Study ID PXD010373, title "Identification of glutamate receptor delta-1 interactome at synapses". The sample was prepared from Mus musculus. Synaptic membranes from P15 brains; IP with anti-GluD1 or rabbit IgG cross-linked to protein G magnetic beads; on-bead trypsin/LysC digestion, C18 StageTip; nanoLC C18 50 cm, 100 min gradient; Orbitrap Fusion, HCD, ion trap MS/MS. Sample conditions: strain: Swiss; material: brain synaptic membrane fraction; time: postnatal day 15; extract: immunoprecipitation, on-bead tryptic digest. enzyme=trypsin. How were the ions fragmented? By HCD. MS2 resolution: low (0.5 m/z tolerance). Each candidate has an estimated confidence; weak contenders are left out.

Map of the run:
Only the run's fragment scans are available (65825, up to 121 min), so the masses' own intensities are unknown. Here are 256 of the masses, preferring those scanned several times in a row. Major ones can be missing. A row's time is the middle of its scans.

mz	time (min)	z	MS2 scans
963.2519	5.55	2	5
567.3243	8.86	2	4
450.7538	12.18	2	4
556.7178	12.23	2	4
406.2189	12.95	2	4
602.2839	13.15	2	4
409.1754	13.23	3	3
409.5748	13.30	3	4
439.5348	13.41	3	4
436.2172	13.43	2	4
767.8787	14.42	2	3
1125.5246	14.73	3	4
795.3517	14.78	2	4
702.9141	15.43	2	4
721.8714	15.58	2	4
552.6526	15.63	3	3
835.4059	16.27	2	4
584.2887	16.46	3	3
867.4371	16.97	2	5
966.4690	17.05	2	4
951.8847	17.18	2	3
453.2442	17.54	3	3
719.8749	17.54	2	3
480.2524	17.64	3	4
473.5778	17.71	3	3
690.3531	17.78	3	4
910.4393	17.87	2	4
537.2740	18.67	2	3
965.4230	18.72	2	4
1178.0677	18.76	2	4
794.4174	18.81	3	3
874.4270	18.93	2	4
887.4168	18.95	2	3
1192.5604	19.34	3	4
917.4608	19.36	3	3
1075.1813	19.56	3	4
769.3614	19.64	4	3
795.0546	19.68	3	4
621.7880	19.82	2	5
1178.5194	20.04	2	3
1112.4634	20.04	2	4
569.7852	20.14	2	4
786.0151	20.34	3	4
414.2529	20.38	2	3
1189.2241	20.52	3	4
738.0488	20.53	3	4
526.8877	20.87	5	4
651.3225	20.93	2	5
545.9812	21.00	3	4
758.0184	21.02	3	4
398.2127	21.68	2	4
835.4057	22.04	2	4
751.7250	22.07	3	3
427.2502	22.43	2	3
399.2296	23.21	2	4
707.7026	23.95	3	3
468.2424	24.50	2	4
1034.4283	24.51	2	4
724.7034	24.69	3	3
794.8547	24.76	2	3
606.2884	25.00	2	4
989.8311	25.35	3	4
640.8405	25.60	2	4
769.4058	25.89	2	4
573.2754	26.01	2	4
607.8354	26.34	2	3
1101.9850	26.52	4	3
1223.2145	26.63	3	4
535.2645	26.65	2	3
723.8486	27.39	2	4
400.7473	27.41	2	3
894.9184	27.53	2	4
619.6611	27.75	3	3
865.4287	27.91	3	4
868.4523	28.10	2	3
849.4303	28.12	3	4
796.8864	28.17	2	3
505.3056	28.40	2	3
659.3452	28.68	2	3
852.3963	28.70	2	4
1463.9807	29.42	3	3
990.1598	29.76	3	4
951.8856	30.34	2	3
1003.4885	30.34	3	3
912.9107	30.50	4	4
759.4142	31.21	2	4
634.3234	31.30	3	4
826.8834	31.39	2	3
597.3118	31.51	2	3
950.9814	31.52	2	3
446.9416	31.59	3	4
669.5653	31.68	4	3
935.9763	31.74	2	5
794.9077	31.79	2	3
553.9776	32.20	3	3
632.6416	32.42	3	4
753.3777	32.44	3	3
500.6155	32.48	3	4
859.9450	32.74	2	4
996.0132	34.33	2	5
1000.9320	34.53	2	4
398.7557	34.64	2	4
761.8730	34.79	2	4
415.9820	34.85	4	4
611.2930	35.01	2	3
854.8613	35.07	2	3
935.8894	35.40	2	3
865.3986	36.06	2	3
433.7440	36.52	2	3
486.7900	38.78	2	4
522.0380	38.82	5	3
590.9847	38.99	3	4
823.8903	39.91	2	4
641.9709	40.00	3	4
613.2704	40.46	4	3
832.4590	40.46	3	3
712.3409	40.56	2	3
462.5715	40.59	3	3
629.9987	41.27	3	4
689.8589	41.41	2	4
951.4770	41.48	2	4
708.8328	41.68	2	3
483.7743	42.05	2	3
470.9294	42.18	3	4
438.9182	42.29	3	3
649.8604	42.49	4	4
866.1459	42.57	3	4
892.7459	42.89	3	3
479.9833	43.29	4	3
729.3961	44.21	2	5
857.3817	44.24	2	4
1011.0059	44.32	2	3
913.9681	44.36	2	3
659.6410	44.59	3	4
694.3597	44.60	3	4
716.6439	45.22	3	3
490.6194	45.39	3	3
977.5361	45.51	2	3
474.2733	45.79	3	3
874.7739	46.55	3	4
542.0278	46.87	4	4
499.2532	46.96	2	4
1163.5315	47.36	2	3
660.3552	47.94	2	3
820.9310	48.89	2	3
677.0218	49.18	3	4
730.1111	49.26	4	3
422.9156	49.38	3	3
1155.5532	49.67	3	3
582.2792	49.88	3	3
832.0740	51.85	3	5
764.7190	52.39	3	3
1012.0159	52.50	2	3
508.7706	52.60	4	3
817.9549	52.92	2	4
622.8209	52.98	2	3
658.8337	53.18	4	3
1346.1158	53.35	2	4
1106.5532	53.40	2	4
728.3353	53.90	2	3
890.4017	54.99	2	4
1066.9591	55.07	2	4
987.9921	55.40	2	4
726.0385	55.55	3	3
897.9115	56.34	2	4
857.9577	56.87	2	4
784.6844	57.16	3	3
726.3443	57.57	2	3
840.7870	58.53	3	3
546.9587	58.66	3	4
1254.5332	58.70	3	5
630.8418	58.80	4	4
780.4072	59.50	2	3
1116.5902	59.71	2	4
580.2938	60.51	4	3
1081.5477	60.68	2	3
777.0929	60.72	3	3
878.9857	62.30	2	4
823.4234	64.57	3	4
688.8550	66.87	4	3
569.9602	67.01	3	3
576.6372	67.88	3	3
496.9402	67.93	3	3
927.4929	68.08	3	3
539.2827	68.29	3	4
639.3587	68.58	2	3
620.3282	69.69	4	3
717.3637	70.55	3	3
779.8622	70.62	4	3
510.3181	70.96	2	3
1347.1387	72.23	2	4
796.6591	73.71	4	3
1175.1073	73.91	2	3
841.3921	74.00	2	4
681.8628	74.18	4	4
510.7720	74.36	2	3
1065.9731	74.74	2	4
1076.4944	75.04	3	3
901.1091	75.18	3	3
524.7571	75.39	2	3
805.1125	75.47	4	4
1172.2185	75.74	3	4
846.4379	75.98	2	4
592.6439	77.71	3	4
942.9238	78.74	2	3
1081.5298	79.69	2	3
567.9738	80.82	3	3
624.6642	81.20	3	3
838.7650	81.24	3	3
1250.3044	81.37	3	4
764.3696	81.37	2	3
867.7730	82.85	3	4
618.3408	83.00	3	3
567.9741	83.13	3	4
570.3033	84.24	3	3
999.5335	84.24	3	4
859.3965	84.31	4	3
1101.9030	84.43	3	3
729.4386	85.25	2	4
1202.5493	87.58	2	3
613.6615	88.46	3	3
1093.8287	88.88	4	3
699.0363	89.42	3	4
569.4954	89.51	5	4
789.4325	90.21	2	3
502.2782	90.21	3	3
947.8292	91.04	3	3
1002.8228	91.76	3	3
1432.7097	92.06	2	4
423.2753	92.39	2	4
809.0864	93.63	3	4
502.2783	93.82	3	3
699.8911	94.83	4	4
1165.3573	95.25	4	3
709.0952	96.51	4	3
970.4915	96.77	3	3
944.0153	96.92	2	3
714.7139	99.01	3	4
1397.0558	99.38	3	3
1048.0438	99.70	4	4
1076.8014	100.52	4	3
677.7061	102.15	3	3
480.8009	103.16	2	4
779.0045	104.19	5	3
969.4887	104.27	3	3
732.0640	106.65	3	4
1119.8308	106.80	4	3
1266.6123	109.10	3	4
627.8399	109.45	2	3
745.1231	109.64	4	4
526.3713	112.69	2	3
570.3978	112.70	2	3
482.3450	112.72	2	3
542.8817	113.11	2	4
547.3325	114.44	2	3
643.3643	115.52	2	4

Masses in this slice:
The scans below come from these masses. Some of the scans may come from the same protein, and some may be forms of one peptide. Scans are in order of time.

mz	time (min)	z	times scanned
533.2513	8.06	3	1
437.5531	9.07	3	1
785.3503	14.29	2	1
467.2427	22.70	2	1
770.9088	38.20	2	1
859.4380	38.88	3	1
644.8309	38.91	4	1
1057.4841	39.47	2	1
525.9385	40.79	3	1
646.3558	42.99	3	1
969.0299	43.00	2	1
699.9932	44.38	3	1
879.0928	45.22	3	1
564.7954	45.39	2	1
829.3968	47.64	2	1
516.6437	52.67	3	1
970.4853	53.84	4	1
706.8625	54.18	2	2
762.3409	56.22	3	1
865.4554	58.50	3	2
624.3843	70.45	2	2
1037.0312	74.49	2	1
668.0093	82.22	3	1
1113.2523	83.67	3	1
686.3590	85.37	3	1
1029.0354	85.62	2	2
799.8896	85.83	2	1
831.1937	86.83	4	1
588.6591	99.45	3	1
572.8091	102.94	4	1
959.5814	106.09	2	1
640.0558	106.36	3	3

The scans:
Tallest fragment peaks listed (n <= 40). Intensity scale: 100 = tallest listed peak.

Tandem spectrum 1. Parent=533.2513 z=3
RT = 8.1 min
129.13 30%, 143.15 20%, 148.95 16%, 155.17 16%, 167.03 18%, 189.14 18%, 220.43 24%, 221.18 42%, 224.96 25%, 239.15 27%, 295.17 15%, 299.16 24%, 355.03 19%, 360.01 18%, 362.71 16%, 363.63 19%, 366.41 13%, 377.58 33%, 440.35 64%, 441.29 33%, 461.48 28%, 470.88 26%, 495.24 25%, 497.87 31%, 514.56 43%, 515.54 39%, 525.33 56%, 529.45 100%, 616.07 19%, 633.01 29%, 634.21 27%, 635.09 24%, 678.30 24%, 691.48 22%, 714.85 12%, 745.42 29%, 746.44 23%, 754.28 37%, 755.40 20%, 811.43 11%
Proposed peptides:
1. SEDERHVSSMPAPR, probability 99%
Fragment assignments: [(189.14, "a2+"), (377.58, "b6++"), (440.35, "y4+"), (470.88, "b8++"), (514.56, "b9++"), (691.48, "y12++"), (745.42, "y7+"), (754.28, "b6+"), (755.40, "b6+ isotope")]

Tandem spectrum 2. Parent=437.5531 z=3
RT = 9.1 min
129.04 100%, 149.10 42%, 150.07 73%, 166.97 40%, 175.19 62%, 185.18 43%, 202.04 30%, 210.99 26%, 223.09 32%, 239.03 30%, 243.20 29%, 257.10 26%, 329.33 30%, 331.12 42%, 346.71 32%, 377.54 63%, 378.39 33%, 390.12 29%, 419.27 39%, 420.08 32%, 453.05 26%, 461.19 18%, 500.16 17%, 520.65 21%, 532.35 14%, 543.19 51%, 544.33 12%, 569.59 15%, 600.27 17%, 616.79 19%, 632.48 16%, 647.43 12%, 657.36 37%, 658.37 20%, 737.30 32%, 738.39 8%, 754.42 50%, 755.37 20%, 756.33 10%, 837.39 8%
Proposed peptides:
1. NSELIPNGSSHR, probability 99%
Fragment assignments: [(175.19, "y1+"), (202.04, "b2+"), (329.33, "y6++"), (331.12, "b3+"), (377.54, "y7++"), (500.16, "b10++"), (543.19, "y5+"), (544.33, "y5+ isotope"), (657.36, "y6+"), (658.37, "y6+ isotope"), (754.42, "y7+"), (755.37, "y7+ isotope")]

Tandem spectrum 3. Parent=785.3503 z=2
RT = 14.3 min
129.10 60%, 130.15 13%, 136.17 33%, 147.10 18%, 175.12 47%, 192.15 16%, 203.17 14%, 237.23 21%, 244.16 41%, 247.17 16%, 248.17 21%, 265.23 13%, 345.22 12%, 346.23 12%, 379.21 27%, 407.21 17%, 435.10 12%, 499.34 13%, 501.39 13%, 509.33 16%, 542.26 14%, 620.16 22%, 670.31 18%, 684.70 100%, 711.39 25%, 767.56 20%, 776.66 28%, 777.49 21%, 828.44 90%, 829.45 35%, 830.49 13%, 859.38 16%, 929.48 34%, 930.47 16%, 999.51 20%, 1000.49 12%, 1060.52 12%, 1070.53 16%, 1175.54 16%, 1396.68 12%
Proposed peptides:
1. YTEDMTPTEQTPR picked at isotope +1, probability 90%
Fragment assignments: [(175.12, "y1+"), (237.23, "a2+"), (247.17, "b2-H2O+"), (265.23, "b2+"), (501.39, "y4+"), (509.33, "b4+"), (776.66, "p-NH3++"), (828.44, "y7+"), (829.45, "y7+ isotope"), (929.48, "y8+"), (930.47, "y8+ isotope"), (1060.52, "y9+"), (1175.54, "y10+")]

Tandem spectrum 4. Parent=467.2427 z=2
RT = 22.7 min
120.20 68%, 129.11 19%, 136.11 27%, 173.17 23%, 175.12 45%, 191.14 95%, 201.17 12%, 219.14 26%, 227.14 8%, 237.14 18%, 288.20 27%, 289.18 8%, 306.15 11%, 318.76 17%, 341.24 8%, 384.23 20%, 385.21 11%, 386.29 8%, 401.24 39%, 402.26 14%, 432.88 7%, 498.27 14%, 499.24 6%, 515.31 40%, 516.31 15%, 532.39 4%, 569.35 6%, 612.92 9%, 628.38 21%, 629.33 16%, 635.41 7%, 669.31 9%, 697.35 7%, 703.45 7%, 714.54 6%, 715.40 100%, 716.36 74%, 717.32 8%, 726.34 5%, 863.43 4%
Proposed peptides:
1. AFSLNPER, probability 99%
Fragment assignments: [(120.20, "imm F"), (175.12, "y1+"), (191.14, "a2+"), (201.17, "b2-H2O+"), (219.14, "b2+"), (288.20, "b3-H2O+"), (306.15, "b3+"), (384.23, "y3-NH3+"), (401.24, "y3+"), (402.26, "y3+ isotope"), (498.27, "y4-NH3+"), (499.24, "y4-NH3+ isotope"), (515.31, "y4+"), (628.38, "y5+"), (697.35, "y6-H2O+"), (715.40, "y6+")]

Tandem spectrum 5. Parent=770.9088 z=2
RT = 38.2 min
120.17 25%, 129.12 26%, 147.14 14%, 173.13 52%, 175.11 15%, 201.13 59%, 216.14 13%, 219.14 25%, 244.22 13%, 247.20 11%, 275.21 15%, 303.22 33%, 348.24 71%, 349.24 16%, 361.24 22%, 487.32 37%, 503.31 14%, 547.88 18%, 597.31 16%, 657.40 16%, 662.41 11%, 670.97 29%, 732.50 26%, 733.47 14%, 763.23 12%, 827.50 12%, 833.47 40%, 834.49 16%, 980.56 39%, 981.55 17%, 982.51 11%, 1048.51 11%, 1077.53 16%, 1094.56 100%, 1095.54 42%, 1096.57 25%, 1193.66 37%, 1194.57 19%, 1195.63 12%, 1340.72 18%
Proposed peptides:
1. SLFVNFTTQAERK, probability 99%
Fragment assignments: [(120.17, "imm F"), (129.12, "y1-H2O+"), (147.14, "y1+"), (173.13, "a2+"), (201.13, "b2+"), (303.22, "y2+"), (348.24, "b3+"), (503.31, "y4+"), (547.88, "y9++"), (597.31, "y10++"), (670.97, "y11++"), (732.50, "y6+"), (733.47, "y6+ isotope"), (833.47, "y7+"), (834.49, "y7+ isotope"), (980.56, "y8+"), (981.55, "y8+ isotope"), (1077.53, "y9-NH3+"), (1094.56, "y9+"), (1095.54, "y9+ isotope"), (1193.66, "y10+"), (1194.57, "y10+ isotope"), (1340.72, "y11+")]

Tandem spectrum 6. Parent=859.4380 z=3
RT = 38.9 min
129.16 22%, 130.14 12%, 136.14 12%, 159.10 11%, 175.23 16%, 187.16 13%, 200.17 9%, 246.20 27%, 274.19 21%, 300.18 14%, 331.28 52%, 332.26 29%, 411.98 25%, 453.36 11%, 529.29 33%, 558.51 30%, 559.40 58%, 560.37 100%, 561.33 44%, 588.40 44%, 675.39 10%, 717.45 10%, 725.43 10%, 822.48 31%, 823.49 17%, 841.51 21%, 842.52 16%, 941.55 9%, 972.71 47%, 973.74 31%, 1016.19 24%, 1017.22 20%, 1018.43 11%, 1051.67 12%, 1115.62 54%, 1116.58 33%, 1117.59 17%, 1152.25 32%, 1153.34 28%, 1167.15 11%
Proposed peptides:
1. SWSNASPVGNGYIKPPVPPASGTHR, probability 90%
Fragment assignments: [(136.14, "imm Y"), (159.10, "imm W"), (175.23, "y1+"), (246.20, "a2+"), (274.19, "b2+"), (411.98, "y8++"), (453.36, "y4-NH3+ or y13+++"), (529.29, "b5-NH3+ or b11++"), (558.51, "y11++ or y16-H2O+++"), (725.43, "y7+"), (822.48, "y8+"), (823.49, "y8+ isotope"), (972.71, "y19++"), (1016.19, "y20++"), (1051.67, "y21++"), (1115.62, "y11+"), (1116.58, "y11+ isotope"), (1152.25, "y23++")]

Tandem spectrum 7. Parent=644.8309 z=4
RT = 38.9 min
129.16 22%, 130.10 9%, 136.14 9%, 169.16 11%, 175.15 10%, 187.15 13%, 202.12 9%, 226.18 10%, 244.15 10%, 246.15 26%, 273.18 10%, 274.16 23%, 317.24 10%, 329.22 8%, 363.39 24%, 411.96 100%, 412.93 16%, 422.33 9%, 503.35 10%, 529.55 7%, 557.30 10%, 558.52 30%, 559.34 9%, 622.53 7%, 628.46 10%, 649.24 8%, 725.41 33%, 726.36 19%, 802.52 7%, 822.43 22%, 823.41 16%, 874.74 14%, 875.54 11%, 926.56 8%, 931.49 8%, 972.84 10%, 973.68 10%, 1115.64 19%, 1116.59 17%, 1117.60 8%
Same neutral mass as scan 6, at another charge and at about the same time. Shared peaks include that scan's b2+, y1+, y7+, y8+, y8++, y11+ and y19++.
Proposed peptides:
1. SWSNASPVGNGYIKPPVPPASGTHR, probability 90%
Fragment assignments: [(136.14, "imm Y"), (175.15, "y1+"), (246.15, "a2+"), (274.16, "b2+"), (317.24, "b6++"), (363.39, "y7++"), (411.96, "y8++"), (529.55, "b11++"), (557.30, "y5+"), (558.52, "y11++ or y16-H2O+++"), (622.53, "y12++"), (628.46, "y6+"), (725.41, "y7+"), (726.36, "y7+ isotope"), (822.43, "y8+"), (874.74, "y17++"), (926.56, "b18++"), (972.84, "y19++"), (1115.64, "y11+"), (1116.59, "y11+ isotope")]

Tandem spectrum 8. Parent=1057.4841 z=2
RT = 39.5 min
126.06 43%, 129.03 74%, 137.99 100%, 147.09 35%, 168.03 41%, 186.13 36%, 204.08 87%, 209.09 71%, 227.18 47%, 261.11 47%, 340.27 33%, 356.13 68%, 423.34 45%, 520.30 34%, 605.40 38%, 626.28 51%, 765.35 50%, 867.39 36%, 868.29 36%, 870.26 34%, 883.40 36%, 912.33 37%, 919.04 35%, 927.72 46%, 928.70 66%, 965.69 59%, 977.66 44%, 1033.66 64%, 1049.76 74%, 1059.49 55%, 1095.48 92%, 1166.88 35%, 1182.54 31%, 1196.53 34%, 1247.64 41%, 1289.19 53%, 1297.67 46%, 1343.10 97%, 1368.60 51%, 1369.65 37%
Proposed peptides:
1. ASTPEIM(+15.99)ATTPDGTVSYDNK, probability 90%
Fragment assignments: [(129.03, "y1-H2O+"), (147.09, "y1+"), (261.11, "y2+"), (626.28, "y5+"), (883.40, "y8+"), (1095.48, "y10+"), (1196.53, "y11+"), (1297.67, "y12+"), (1368.60, "y13+"), (1369.65, "y13+ isotope")]

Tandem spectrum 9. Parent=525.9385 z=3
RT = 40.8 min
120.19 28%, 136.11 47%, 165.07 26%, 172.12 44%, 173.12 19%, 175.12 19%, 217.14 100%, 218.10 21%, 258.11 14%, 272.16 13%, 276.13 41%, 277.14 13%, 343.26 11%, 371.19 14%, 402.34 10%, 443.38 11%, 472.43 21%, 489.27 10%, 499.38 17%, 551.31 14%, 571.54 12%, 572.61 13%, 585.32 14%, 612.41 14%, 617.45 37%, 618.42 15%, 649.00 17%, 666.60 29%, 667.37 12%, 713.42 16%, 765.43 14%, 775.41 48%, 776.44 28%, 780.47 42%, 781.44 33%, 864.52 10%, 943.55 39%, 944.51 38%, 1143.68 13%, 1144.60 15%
Proposed peptides:
1. MIGMSLYYSQVRK, probability 99%
Fragment assignments: [(136.11, "imm Y"), (217.14, "a2+"), (402.34, "y3+"), (472.43, "y7++"), (572.61, "y9++"), (617.45, "y5+"), (618.42, "y5+ isotope"), (666.60, "y11++"), (780.47, "y6+"), (943.55, "y7+"), (1143.68, "y9+")]

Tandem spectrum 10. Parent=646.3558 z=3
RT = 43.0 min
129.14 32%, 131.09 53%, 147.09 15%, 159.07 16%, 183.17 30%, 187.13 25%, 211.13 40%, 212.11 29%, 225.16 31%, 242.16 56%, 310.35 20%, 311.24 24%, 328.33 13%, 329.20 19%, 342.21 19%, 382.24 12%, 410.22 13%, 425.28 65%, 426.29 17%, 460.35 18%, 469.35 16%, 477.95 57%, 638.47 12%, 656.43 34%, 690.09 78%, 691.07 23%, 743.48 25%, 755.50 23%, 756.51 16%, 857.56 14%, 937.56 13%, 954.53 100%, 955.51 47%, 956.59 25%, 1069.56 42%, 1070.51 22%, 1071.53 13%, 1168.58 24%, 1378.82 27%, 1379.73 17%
Proposed peptides:
1. LQSVMPLVDPNSPVNAKK, probability 99%
Fragment assignments: [(129.14, "y1-H2O+"), (147.09, "y1+"), (225.16, "b2-NH3+"), (242.16, "b2+"), (311.24, "b3-H2O+"), (328.33, "y3-H2O+"), (329.20, "b3+"), (410.22, "b4-H2O+"), (460.35, "y4+"), (477.95, "y9++"), (638.47, "y6-H2O+"), (656.43, "y6+"), (690.09, "y13++ or b13++"), (743.48, "y7+"), (755.50, "y14++"), (857.56, "y8+"), (937.56, "y9-NH3+"), (954.53, "y9+"), (955.51, "y9+ isotope"), (1069.56, "y10+"), (1070.51, "y10+ isotope"), (1168.58, "y11+"), (1378.82, "y13+ or b13+")]

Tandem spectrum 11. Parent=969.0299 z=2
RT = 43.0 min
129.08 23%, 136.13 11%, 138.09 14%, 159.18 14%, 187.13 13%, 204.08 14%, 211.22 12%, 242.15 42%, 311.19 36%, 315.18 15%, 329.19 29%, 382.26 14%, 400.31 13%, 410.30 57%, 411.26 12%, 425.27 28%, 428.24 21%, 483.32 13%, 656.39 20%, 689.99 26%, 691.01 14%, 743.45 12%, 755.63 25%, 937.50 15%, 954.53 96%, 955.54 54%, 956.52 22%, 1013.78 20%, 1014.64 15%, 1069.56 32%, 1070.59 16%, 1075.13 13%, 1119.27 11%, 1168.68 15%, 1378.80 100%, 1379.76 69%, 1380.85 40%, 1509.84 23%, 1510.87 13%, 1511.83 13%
Same neutral mass as scan 10, in a different charge state and at about the same time. Recurring here: scan 10's b2+, b3+, y7+, y9+, y10+, y11+ and y14++.
Proposed peptides:
1. LQSVMPLVDPNSPVNAKK, probability 99%
Fragment assignments: [(129.08, "y1-H2O+"), (242.15, "b2+"), (311.19, "b3-H2O+"), (329.19, "b3+"), (400.31, "a4+"), (410.30, "b4-H2O+"), (428.24, "b4+"), (656.39, "b6+ or y6+"), (689.99, "y13++"), (743.45, "y7+"), (755.63, "y14++"), (937.50, "y9-NH3+"), (954.53, "y9+"), (955.54, "y9+ isotope"), (1069.56, "y10+"), (1070.59, "y10+ isotope"), (1168.68, "y11+"), (1378.80, "y13+"), (1379.76, "y13+ isotope"), (1509.84, "y14+"), (1510.87, "y14+ isotope")]

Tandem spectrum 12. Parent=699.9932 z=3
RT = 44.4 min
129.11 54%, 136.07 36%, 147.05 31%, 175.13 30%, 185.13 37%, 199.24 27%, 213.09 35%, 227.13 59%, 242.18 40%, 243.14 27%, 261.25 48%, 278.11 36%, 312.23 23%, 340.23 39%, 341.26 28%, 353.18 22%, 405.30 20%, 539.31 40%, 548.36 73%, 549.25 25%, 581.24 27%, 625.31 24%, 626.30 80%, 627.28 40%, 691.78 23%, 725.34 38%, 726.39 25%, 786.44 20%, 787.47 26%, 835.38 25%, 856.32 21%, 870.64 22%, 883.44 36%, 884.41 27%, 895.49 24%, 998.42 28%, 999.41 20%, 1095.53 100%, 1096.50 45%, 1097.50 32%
Against scan 8, this peptide measures about 16.00 Da lighter. The peaks in common include scan 8's y1+, y2+, y5+, y8+ and y10+.
Proposed peptides:
1. ASTPEIMATTPDGTVSYDNK, probability 90%
Fragment assignments: [(129.11, "y1-H2O+"), (136.07, "imm Y"), (147.05, "y1+"), (242.18, "b3-H2O+"), (261.25, "y2+"), (539.31, "y4+"), (548.36, "y10++"), (581.24, "b6-H2O+"), (626.30, "y5+"), (627.28, "y5+ isotope"), (725.34, "y6+"), (883.44, "y8+"), (998.42, "y9+"), (999.41, "y9+ isotope"), (1095.53, "y10+"), (1096.50, "y10+ isotope")]

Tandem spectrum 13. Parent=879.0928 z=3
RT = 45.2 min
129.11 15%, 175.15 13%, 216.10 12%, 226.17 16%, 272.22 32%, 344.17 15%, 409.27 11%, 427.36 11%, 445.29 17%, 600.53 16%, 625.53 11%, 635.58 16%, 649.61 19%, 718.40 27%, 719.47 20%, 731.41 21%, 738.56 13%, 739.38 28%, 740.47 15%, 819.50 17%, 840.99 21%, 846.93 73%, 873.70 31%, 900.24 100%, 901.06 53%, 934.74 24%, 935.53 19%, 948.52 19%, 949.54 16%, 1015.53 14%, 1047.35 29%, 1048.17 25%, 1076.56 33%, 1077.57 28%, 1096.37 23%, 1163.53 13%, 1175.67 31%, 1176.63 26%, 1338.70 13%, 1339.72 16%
Proposed peptides:
1. SGAQTPKS(+79.97)PPEHYVQETPLVFSR, probability 95%
Fragment assignments: [(175.15, "y1+"), (216.10, "b3+"), (344.17, "b4+"), (409.27, "y3+"), (445.29, "b5+"), (600.53, "b12-H3PO4++ or y15+++"), (649.61, "b12++"), (718.40, "y6+"), (738.56, "y12++"), (739.38, "b8-H3PO4+"), (740.47, "b8-H3PO4+ isotope"), (819.50, "y7+"), (846.93, "p-H3PO4+++"), (900.24, "y15++"), (934.74, "y16-H3PO4++"), (948.52, "y8+"), (1015.53, "b19-H3PO4++"), (1047.35, "y18-H3PO4++ or y17++"), (1076.56, "y9+"), (1077.57, "y9+ isotope"), (1096.37, "y18++"), (1175.67, "y10+"), (1176.63, "y10+ isotope"), (1338.70, "y11+")]

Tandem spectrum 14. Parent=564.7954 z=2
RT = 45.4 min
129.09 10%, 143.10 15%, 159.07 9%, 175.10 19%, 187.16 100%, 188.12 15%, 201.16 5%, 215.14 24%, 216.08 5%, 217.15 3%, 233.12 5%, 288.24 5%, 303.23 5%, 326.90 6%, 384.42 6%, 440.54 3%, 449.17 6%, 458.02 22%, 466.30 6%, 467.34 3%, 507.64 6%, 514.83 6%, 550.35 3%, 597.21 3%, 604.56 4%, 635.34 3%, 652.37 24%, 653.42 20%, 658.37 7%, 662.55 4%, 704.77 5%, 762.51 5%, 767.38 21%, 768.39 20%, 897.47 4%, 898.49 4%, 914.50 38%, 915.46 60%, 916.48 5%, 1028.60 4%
Proposed peptides:
1. TLFDWYKR, probability 99%
Fragment assignments: [(159.07, "imm W"), (175.10, "y1+"), (187.16, "a2+"), (215.14, "b2+"), (303.23, "y2+"), (326.90, "y4++"), (384.42, "y5++"), (458.02, "y6++"), (466.30, "y3+"), (652.37, "y4+"), (767.38, "y5+"), (897.47, "y6-NH3+"), (914.50, "y6+")]

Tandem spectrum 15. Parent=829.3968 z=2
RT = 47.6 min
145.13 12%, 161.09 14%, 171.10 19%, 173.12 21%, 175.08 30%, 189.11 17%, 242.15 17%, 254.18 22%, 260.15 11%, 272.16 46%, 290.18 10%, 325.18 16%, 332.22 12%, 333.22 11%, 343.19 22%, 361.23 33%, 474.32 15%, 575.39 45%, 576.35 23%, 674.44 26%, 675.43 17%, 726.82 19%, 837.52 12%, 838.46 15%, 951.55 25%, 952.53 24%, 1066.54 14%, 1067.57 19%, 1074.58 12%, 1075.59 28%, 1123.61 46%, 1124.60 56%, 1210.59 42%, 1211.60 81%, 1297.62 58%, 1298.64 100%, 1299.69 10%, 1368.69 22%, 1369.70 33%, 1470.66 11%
Proposed peptides:
1. TSTASSGDNYVTLWR, probability 99%
Fragment assignments: [(161.09, "a2+"), (171.10, "b2-H2O+"), (175.08, "y1+"), (189.11, "b2+"), (272.16, "b3-H2O+"), (290.18, "b3+"), (343.19, "b4-H2O+ or y2-H2O+"), (361.23, "y2+ or b4+"), (474.32, "y3+"), (575.39, "y4+"), (576.35, "y4+ isotope"), (674.44, "y5+"), (837.52, "y6+"), (951.55, "y7+"), (1066.54, "y8+"), (1123.61, "y9+"), (1210.59, "y10+"), (1297.62, "y11+"), (1368.69, "y12+")]

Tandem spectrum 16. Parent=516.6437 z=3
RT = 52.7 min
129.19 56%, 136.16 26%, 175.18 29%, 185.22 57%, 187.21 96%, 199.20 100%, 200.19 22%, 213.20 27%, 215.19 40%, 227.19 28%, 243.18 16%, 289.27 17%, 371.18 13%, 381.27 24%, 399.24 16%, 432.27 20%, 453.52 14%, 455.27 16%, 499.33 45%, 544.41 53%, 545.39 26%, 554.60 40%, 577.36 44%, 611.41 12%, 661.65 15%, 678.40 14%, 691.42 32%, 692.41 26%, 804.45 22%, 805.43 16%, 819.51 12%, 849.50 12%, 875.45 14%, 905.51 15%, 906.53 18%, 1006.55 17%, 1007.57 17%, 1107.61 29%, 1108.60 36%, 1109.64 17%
Proposed peptides:
1. LITITTTLFPKGSR, probability 99%
Fragment assignments: [(175.18, "y1+"), (199.20, "a2+"), (227.19, "b2+"), (453.52, "y8++"), (544.41, "y5+"), (554.60, "y10++"), (661.65, "y12++"), (678.40, "b13-H2O++"), (691.42, "y6+"), (804.45, "y7+"), (905.51, "y8+"), (1006.55, "y9+"), (1107.61, "y10+")]

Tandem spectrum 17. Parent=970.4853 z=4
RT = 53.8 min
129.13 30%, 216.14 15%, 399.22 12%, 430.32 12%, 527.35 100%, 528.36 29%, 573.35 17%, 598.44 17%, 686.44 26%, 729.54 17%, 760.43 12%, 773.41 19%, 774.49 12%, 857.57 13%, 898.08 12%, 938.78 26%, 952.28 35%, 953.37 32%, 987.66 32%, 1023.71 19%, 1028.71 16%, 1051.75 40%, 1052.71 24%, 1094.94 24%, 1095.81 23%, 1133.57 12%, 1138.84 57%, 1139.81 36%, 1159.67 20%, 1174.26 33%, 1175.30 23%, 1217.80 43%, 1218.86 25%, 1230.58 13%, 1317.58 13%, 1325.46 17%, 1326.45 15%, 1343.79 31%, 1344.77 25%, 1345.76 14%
Proposed peptides:
1. IKESDISPTGMASQSASSGAASGAESKPLIYQMAPPVSK, probability 99%
Fragment assignments: [(129.13, "y1-H2O+"), (216.14, "y2-H2O+"), (430.32, "y4+"), (527.35, "y5+"), (528.36, "y5+ isotope"), (573.35, "b5+"), (598.44, "y6+"), (686.44, "b6+"), (729.54, "y7+"), (773.41, "b7+"), (774.49, "b7+ isotope"), (857.57, "y8+"), (952.28, "y18++"), (987.66, "y19++"), (1028.71, "b10+"), (1051.75, "y21++"), (1094.94, "y22++ or b33+++"), (1133.57, "y10+"), (1138.84, "y23++"), (1159.67, "b11+"), (1174.26, "y24++"), (1217.80, "y25++"), (1230.58, "b12+"), (1317.58, "b13+ or b28++"), (1325.46, "y27++"), (1343.79, "y12+"), (1344.77, "y12+ isotope")]

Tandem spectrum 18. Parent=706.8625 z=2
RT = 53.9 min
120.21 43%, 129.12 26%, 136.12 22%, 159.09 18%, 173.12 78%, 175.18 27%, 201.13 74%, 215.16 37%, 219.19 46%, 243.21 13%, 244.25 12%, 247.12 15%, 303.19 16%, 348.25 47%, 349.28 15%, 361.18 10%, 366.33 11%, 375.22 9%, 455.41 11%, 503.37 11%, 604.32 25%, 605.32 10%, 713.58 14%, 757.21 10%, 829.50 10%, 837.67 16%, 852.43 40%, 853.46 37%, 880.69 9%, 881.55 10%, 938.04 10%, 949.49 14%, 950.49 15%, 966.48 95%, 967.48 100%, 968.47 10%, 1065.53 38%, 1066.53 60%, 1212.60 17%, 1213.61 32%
Against scan 5, this peptide measures about 128.09 Da lighter. Shared peaks include scan 5's b2+ and b3+. Shifted by that mass: scan 5's y2+ to 175.18 (y1+ here), y4+ to 375.22 (y3+ here), y6+ to 604.32 (y5+ here), y8+ to 852.43 (y7+ here), y9+ to 966.48 (y8+ here).
Proposed peptides:
1. SLFVNFTTQAER, probability 99%
Fragment assignments: [(120.21, "imm F"), (173.12, "a2+"), (175.18, "y1+"), (201.13, "b2+"), (348.25, "b3+"), (375.22, "y3+"), (503.37, "y4+"), (604.32, "y5+"), (605.32, "y5+ isotope"), (852.43, "y7+"), (949.49, "y8-NH3+"), (966.48, "y8+"), (1065.53, "y9+"), (1212.60, "y10+")]

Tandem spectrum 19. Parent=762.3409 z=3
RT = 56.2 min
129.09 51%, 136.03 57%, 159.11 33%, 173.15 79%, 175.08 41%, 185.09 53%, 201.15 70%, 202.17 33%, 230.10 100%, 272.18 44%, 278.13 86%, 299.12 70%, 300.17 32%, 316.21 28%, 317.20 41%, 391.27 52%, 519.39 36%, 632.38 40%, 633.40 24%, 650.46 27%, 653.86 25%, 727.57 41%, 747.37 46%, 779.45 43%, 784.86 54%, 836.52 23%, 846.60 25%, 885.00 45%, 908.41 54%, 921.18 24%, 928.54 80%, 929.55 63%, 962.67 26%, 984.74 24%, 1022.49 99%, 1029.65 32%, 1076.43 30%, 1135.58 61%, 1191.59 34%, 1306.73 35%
Proposed peptides:
1. NDSLSSLDFDDDDVDLSREK, probability 99%
Fragment assignments: [(129.09, "y1-H2O+"), (230.10, "b2+"), (299.12, "b3-H2O+"), (317.20, "b3+"), (519.39, "y4+"), (632.38, "y5+"), (653.86, "y11++ or b12-H2O++"), (727.57, "y12++"), (747.37, "y6+"), (784.86, "y13++"), (846.60, "y7+"), (885.00, "y15++"), (928.54, "y16++"), (984.74, "y17++"), (1076.43, "y9+"), (1191.59, "y10+"), (1306.73, "y11+")]

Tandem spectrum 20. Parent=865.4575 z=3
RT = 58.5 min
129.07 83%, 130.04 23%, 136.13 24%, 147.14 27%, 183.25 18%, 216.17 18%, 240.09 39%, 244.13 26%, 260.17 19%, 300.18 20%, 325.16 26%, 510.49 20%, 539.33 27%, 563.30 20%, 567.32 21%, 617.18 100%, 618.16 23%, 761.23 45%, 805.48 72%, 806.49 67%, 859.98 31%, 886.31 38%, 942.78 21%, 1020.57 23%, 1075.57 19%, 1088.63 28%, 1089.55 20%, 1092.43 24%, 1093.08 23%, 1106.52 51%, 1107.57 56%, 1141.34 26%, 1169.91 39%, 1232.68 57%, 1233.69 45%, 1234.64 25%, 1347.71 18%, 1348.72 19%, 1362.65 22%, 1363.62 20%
Proposed peptides:
1. EKGPPAMLPINVDPDSKPGEYVLK, probability 90%
Fragment assignments: [(129.07, "y1-H2O+"), (136.13, "imm Y"), (147.14, "y1+"), (240.09, "b2-H2O+"), (260.17, "y2+"), (563.30, "b6-NH3+"), (617.18, "y11++"), (761.23, "y21+++"), (805.48, "y7+"), (886.31, "y16++"), (942.78, "y17++"), (1020.57, "y9+"), (1092.43, "y20++"), (1232.68, "y11+"), (1233.69, "y11+ isotope"), (1347.71, "y12+"), (1348.72, "y12+ isotope"), (1362.65, "b13+"), (1363.62, "b13+ isotope")]

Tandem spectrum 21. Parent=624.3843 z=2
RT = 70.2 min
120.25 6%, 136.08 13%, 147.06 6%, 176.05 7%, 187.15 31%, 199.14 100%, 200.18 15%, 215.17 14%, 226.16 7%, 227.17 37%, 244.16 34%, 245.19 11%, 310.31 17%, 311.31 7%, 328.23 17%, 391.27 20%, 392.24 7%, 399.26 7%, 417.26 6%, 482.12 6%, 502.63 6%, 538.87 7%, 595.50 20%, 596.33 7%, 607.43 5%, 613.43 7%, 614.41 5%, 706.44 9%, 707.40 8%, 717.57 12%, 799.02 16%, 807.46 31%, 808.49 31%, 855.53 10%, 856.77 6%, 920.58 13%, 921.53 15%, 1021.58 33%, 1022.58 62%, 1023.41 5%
Compared with scan 16, this peptide measures about 300.16 Da lighter. Recurring here: that scan's b2+. Moved by the same mass: that scan's y5+ to 244.16 (y2+ here), y6+ to 391.27 (y3+ here), y9+ to 706.44 (y6+ here), y10+ to 807.46 (y7+ here).
Proposed peptides:
1. LITITTTLFPK, probability 99%
Fragment assignments: [(120.25, "imm F"), (147.06, "y1+"), (199.14, "a2+"), (226.16, "y2-H2O+"), (227.17, "b2+"), (244.16, "y2+"), (310.31, "b3-H2O+"), (328.23, "b3+"), (391.27, "y3+"), (706.44, "y6+"), (807.46, "y7+"), (920.58, "y8+"), (1021.58, "y9+")]

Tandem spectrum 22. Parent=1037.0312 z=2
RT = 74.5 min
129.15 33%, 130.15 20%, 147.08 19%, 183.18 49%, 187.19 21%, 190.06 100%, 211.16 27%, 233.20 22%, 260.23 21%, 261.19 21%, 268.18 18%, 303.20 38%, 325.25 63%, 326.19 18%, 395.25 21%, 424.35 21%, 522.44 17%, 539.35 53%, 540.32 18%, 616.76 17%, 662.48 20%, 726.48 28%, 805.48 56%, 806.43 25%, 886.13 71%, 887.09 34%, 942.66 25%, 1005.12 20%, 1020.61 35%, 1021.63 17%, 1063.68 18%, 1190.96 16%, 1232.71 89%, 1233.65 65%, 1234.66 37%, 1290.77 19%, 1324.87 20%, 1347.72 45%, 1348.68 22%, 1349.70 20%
Relative to scan 20, the neutral mass is about 521.30 Da lighter. Shared peaks include that scan's y2+, y7+, y9+, y11+, y11++, y12+, y16++ and y17++.
Proposed peptides:
1. (+42.01)-M(+15.99)LPINVDPDSKPGEYVLK, probability 99%
Fragment assignments: [(129.15, "y1-H2O+"), (147.08, "y1+"), (190.06, "b1+"), (260.23, "y2+"), (303.20, "b2+"), (522.44, "y4+"), (616.76, "y11++"), (726.48, "b6+"), (805.48, "y7+"), (806.43, "y7+ isotope"), (886.13, "y16++"), (942.66, "y17++"), (1020.61, "y9+"), (1021.63, "y9+ isotope"), (1232.71, "y11+"), (1233.65, "y11+ isotope"), (1347.72, "y12+")]

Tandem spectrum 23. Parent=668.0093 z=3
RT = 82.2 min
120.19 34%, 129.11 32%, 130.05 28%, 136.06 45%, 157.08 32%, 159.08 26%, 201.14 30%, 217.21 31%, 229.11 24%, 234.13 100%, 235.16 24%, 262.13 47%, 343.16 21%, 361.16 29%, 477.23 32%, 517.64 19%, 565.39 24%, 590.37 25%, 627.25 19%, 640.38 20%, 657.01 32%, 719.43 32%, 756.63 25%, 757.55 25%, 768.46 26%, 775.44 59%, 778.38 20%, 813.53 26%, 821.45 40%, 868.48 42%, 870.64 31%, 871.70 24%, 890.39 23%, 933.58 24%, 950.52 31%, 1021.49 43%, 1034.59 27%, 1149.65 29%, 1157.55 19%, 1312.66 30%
Proposed peptides:
1. NFVESLYDTTLELSSRK, probability 99%
Fragment assignments: [(120.19, "imm F"), (129.11, "y1-H2O+"), (136.06, "imm Y"), (234.13, "a2+"), (262.13, "b2+"), (343.16, "b3-H2O+"), (361.16, "b3+"), (477.23, "y4+"), (517.64, "y9++"), (590.37, "y5+"), (657.01, "y11++"), (719.43, "y6+"), (821.45, "y14++"), (933.58, "y8+"), (1034.59, "y9+"), (1149.65, "y10+"), (1312.66, "y11+")]

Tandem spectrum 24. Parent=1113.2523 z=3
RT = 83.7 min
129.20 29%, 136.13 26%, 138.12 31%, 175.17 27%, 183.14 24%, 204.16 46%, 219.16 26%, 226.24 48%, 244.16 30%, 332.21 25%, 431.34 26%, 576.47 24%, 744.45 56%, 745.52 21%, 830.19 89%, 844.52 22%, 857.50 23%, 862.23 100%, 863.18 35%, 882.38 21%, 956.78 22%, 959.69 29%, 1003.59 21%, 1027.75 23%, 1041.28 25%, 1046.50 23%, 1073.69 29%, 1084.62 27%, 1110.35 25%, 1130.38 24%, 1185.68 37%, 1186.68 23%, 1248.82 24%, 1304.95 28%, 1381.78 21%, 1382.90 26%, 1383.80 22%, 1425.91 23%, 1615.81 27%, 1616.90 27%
Proposed peptides:
1. AFLVIADSLQQKDGEPPM(+15.99)PVTGAVLPSGNTLR, probability 90%
Fragment assignments: [(175.17, "y1+"), (219.16, "b2+"), (332.21, "b3+"), (431.34, "b4+"), (744.45, "y7+"), (745.52, "y7+ isotope"), (857.50, "y8+"), (862.23, "y17++"), (956.78, "y9+"), (1027.75, "b19++ or y10+"), (1084.62, "y11+"), (1185.68, "y12+"), (1304.95, "y25++"), (1381.78, "y14+"), (1615.81, "b15+"), (1616.90, "b15+ isotope")]

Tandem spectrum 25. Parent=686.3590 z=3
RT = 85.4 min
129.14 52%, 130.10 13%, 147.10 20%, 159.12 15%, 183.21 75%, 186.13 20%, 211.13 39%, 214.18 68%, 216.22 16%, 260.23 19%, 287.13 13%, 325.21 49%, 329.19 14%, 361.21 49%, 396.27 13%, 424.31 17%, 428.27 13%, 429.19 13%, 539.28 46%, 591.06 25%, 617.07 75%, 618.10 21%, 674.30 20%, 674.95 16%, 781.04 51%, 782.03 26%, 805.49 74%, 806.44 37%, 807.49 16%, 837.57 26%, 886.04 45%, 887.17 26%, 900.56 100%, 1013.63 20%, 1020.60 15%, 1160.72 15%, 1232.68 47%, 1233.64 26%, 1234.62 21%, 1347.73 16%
Relative to scan 22, this peptide measures about 15.99 Da lighter. The peaks in common include that scan's y1+, y2+, y7+, y9+, y11+, y11++, y12+ and y16++. Shifted by that mass: that scan's b2+ to 287.13.
Proposed peptides:
1. (+42.01)-MLPINVDPDSKPGEYVLK, probability 99%
Fragment assignments: [(129.14, "y1-H2O+"), (147.10, "y1+"), (260.23, "y2+"), (287.13, "b2+"), (591.06, "y16+++"), (617.07, "y11++"), (674.30, "y12++"), (781.04, "y14++"), (805.49, "y7+"), (806.44, "y7+ isotope"), (837.57, "y15++"), (886.04, "y16++"), (1020.60, "y9+"), (1232.68, "y11+"), (1233.64, "y11+ isotope"), (1347.73, "y12+")]

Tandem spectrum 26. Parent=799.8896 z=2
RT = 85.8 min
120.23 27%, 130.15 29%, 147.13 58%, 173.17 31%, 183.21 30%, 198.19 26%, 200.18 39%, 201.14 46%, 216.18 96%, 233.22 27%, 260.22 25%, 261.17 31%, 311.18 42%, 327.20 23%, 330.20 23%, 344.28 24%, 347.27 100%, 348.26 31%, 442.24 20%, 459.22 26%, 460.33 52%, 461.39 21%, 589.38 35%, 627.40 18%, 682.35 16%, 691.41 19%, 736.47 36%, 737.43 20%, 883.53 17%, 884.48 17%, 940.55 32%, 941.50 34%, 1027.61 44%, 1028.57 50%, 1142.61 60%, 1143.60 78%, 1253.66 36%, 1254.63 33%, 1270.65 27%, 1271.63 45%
Proposed peptides:
1. (+42.01)-ASQQDSGFFEISIK, probability 99%
Fragment assignments: [(120.23, "imm F"), (130.15, "y1-NH3+"), (147.13, "y1+"), (173.17, "a2+"), (201.14, "b2+"), (260.22, "y2+"), (311.18, "b3-H2O+"), (330.20, "y3-NH3+"), (347.27, "y3+"), (442.24, "y7++ or y4-H2O+"), (460.33, "y4+"), (461.39, "y4+ isotope"), (589.38, "y5+"), (736.47, "y6+"), (737.43, "y6+ isotope"), (883.53, "y7+"), (940.55, "y8+"), (1027.61, "y9+"), (1142.61, "y10+"), (1270.65, "y11+")]

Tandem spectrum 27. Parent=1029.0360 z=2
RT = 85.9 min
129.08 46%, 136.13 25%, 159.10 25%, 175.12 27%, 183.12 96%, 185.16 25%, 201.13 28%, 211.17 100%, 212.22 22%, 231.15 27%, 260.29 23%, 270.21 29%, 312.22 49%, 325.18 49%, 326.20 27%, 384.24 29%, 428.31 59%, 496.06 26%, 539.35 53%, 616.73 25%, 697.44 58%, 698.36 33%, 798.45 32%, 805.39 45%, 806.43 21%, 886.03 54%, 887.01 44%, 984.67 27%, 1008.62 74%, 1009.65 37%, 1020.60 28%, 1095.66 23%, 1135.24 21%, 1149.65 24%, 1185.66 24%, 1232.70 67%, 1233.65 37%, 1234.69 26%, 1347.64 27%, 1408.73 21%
Same neutral mass as scan 25, in a different charge state. The peaks in common include that scan's y2+, y7+, y9+, y11+, y11++, y12+ and y16++.
Proposed peptides:
1. (+42.01)-MLPINVDPDSKPGEYVLK, probability 90%
Fragment assignments: [(129.08, "y1-H2O+"), (136.13, "imm Y"), (260.29, "y2+"), (384.24, "b3+"), (616.73, "y11++"), (805.39, "y7+"), (806.43, "y7+ isotope"), (886.03, "y16++"), (1020.60, "y9+"), (1232.70, "y11+"), (1233.65, "y11+ isotope"), (1347.64, "y12+")]

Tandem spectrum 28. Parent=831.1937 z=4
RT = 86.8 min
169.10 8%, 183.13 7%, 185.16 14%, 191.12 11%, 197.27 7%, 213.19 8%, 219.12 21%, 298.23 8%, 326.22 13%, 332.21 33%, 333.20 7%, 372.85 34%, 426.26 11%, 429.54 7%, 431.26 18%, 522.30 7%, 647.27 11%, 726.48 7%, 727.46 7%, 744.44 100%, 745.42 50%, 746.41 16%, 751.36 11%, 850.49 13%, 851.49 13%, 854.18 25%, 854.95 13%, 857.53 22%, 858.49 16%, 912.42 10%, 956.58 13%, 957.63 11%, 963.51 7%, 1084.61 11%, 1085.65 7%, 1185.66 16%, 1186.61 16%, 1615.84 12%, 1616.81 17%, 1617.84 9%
Relative to scan 24, this peptide measures about 15.99 Da lighter. Shared peaks include scan 24's b3+, b4+, b15+, y7+, y8+, y9+, y11+ and y12+. Shifted by that mass, divided by the ion's charge: scan 24's y17++ to 854.18.
Proposed peptides:
1. AFLVIADSLQQKDGEPPMPVTGAVLPSGNTLR, probability 90%
Fragment assignments: [(191.12, "a2+"), (219.12, "b2+"), (332.21, "b3+"), (372.85, "y7++"), (429.54, "y8++"), (431.26, "b4+"), (647.27, "y6+"), (726.48, "y7-H2O+"), (727.46, "y7-NH3+"), (744.44, "y7+"), (745.42, "y7+ isotope"), (854.18, "y17++"), (857.53, "y8+"), (956.58, "y9+"), (1084.61, "y11+"), (1085.65, "y11+ isotope"), (1185.66, "y12+"), (1615.84, "b15+"), (1616.81, "y31-H2O++")]

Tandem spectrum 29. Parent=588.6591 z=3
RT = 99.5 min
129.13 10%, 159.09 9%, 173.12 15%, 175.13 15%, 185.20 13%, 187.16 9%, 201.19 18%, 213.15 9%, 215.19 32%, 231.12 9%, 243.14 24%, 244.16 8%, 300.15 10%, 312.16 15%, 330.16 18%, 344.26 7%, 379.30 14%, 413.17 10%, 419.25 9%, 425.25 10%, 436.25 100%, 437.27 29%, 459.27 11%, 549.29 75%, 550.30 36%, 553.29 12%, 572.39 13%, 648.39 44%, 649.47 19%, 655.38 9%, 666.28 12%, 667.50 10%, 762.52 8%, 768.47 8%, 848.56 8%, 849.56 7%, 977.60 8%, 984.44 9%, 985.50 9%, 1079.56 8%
Proposed peptides:
1. LESIEITESLVLGFGR picked at isotope +1, probability 99%
Fragment assignments: [(175.13, "y1+"), (215.19, "a2+"), (243.14, "b2+"), (312.16, "b3-H2O+"), (330.16, "b3+"), (379.30, "y3+"), (419.25, "y4-NH3+"), (425.25, "b4-H2O+ or y8++"), (436.25, "y4+"), (437.27, "y4+ isotope"), (549.29, "y5+"), (550.30, "y5+ isotope"), (572.39, "b5+"), (648.39, "y6+"), (649.47, "y6+ isotope"), (655.38, "b12-H2O++"), (768.47, "b7-H2O+"), (848.56, "y8+"), (977.60, "y9+")]

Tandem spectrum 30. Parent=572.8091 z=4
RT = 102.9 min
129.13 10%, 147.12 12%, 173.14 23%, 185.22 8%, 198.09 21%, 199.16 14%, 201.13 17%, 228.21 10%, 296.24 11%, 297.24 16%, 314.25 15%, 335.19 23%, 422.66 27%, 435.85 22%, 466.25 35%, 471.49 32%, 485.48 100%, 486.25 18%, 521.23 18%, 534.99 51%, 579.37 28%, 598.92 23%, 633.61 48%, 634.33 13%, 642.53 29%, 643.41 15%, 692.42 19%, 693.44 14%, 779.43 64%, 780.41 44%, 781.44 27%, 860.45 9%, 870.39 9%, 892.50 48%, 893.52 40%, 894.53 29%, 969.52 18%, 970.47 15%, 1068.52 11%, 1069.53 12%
Proposed peptides:
1. HKEQSPYVVQSIISLIMGMK, probability 99%
Fragment assignments: [(129.13, "y1-H2O+"), (147.12, "y1+"), (198.09, "b3++"), (335.19, "y3+"), (435.85, "b7++"), (466.25, "y4+"), (485.48, "b8++"), (534.99, "b9++"), (579.37, "y5+"), (598.92, "b10++"), (633.61, "b11-H2O++"), (642.53, "b11++"), (692.42, "y6+"), (779.43, "y7+"), (870.39, "b7+"), (892.50, "y8+"), (969.52, "b8+"), (1068.52, "b9+")]

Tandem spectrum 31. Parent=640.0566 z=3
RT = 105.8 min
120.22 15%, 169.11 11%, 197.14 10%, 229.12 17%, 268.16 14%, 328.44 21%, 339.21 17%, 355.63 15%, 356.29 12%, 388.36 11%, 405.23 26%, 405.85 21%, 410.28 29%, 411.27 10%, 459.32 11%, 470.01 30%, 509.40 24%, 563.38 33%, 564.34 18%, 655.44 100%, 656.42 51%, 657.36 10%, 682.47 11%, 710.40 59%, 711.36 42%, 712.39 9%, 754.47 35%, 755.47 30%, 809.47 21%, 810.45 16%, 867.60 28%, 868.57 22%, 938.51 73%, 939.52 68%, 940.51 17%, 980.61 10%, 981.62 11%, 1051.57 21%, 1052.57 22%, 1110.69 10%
Proposed peptides:
1. HALAGLFVEILVPVAAAVK, probability 99%
Fragment assignments: [(120.22, "imm F"), (197.14, "b4++"), (229.12, "y2-NH3+"), (328.44, "y7++"), (355.63, "b7++"), (388.36, "y4+"), (405.23, "b8++"), (459.32, "y5+"), (470.01, "b9++"), (563.38, "b6+"), (655.44, "y7+"), (656.42, "y7+ isotope"), (710.40, "b7+"), (754.47, "y8+"), (809.47, "b8+"), (867.60, "y9+"), (938.51, "b9+"), (980.61, "y10+"), (1051.57, "b10+")]

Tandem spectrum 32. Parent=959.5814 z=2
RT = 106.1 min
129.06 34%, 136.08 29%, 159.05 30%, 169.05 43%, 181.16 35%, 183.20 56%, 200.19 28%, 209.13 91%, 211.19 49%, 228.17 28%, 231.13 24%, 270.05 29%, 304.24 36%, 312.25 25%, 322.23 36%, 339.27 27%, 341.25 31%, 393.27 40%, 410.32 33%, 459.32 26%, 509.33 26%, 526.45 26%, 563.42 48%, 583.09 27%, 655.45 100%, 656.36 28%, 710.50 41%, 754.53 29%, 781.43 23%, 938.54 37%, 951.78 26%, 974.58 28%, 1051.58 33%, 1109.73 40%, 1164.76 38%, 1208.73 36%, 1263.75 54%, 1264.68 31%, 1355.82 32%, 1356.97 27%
Same neutral mass as scan 31, in a different charge state and at about the same time. Shared peaks include scan 31's b6+, b7+, b9+, b10+, y5+, y7+ and y8+.
Proposed peptides:
1. HALAGLFVEILVPVAAAVK, probability 99%
Fragment assignments: [(129.06, "y1-H2O+"), (181.16, "a2+"), (209.13, "b2+"), (228.17, "y2-H2O+"), (304.24, "b3-H2O+"), (322.23, "b3+"), (393.27, "b4+"), (459.32, "y5+"), (526.45, "b10++"), (563.42, "b6+"), (583.09, "b11++"), (655.45, "y7+"), (656.36, "y7+ isotope"), (710.50, "b7+"), (754.53, "y8+"), (781.43, "a8+"), (938.54, "b9+"), (1051.58, "b10+"), (1109.73, "y11+"), (1164.76, "b11+"), (1208.73, "y12+"), (1263.75, "b12+"), (1264.68, "b12+ isotope"), (1355.82, "y13+"), (1356.97, "y13+ isotope")]

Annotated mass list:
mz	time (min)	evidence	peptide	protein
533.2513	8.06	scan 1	SEDERHVSSMPAPR	Apc
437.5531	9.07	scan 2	NSELIPNGSSHR	Fry
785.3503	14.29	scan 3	YTEDMTPTEQTPR picked at isotope +1	-
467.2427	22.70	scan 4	AFSLNPER	Fry
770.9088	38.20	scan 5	SLFVNFTTQAERK	Fry
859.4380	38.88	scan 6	SWSNASPVGNGYIKPPVPPASGTHR	Fry
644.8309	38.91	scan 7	SWSNASPVGNGYIKPPVPPASGTHR	Fry
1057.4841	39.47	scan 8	ASTPEIM(+15.99)ATTPDGTVSYDNK	Fry
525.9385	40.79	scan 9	MIGMSLYYSQVRK	Fry
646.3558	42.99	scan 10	LQSVMPLVDPNSPVNAKK	Fry
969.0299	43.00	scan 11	LQSVMPLVDPNSPVNAKK	Fry
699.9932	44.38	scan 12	ASTPEIMATTPDGTVSYDNK	Fry
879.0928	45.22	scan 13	SGAQTPKS(+79.97)PPEHYVQETPLVFSR	Apc
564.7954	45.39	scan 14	TLFDWYKR	Fry
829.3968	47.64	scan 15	TSTASSGDNYVTLWR	Fry
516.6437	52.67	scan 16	LITITTTLFPKGSR	Fry
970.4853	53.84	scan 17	IKESDISPTGMASQSASSGAASGAESKPLIYQMAPPVSK	Apc
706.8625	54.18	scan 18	SLFVNFTTQAER	Fry
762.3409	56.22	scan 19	NDSLSSLDFDDDDVDLSREK	Apc
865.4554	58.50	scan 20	EKGPPAMLPINVDPDSKPGEYVLK	Fry
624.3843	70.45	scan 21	LITITTTLFPK	Fry
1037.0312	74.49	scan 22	(+42.01)-M(+15.99)LPINVDPDSKPGEYVLK	Fry
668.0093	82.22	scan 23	NFVESLYDTTLELSSRK	Fry
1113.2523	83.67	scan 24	AFLVIADSLQQKDGEPPM(+15.99)PVTGAVLPSGNTLR	Fry
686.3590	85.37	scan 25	(+42.01)-MLPINVDPDSKPGEYVLK	Fry
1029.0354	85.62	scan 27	(+42.01)-MLPINVDPDSKPGEYVLK	Fry
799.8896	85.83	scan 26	(+42.01)-ASQQDSGFFEISIK	Fry
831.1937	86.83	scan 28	AFLVIADSLQQKDGEPPMPVTGAVLPSGNTLR	Fry
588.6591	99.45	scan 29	LESIEITESLVLGFGR picked at isotope +1	Fry
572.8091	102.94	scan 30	HKEQSPYVVQSIISLIMGMK	Fry
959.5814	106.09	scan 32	HALAGLFVEILVPVAAAVK	Fry
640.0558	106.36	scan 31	HALAGLFVEILVPVAAAVK	Fry

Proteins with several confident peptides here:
- Scans 1, 13, 17 and 19: 4 peptides of Adenomatous polyposis coli protein (Apc, Q61315). These scans cover residues 1363-1385, 1857-1876, 2586-2599 and 2615-2653 of its 2845 residues.
- Scans 2, 4, 5, 6, 7, 8, 9, 10, 11, 12, 14, 15, 16, 18, 20, 21, 22, 23, 24, 25, 26, 27, 28, 29, 30, 31 and 32: 20 peptides of Protein furry homolog (Fry, E9Q8I9). These scans cover residues 2-15, 20-81, 127-134, 256-275, 311-329, 339-355, 430-443, 487-494, 501-532, 549-561, 715-726, 884-916, 938-957 and 977-992 of its 3020 residues.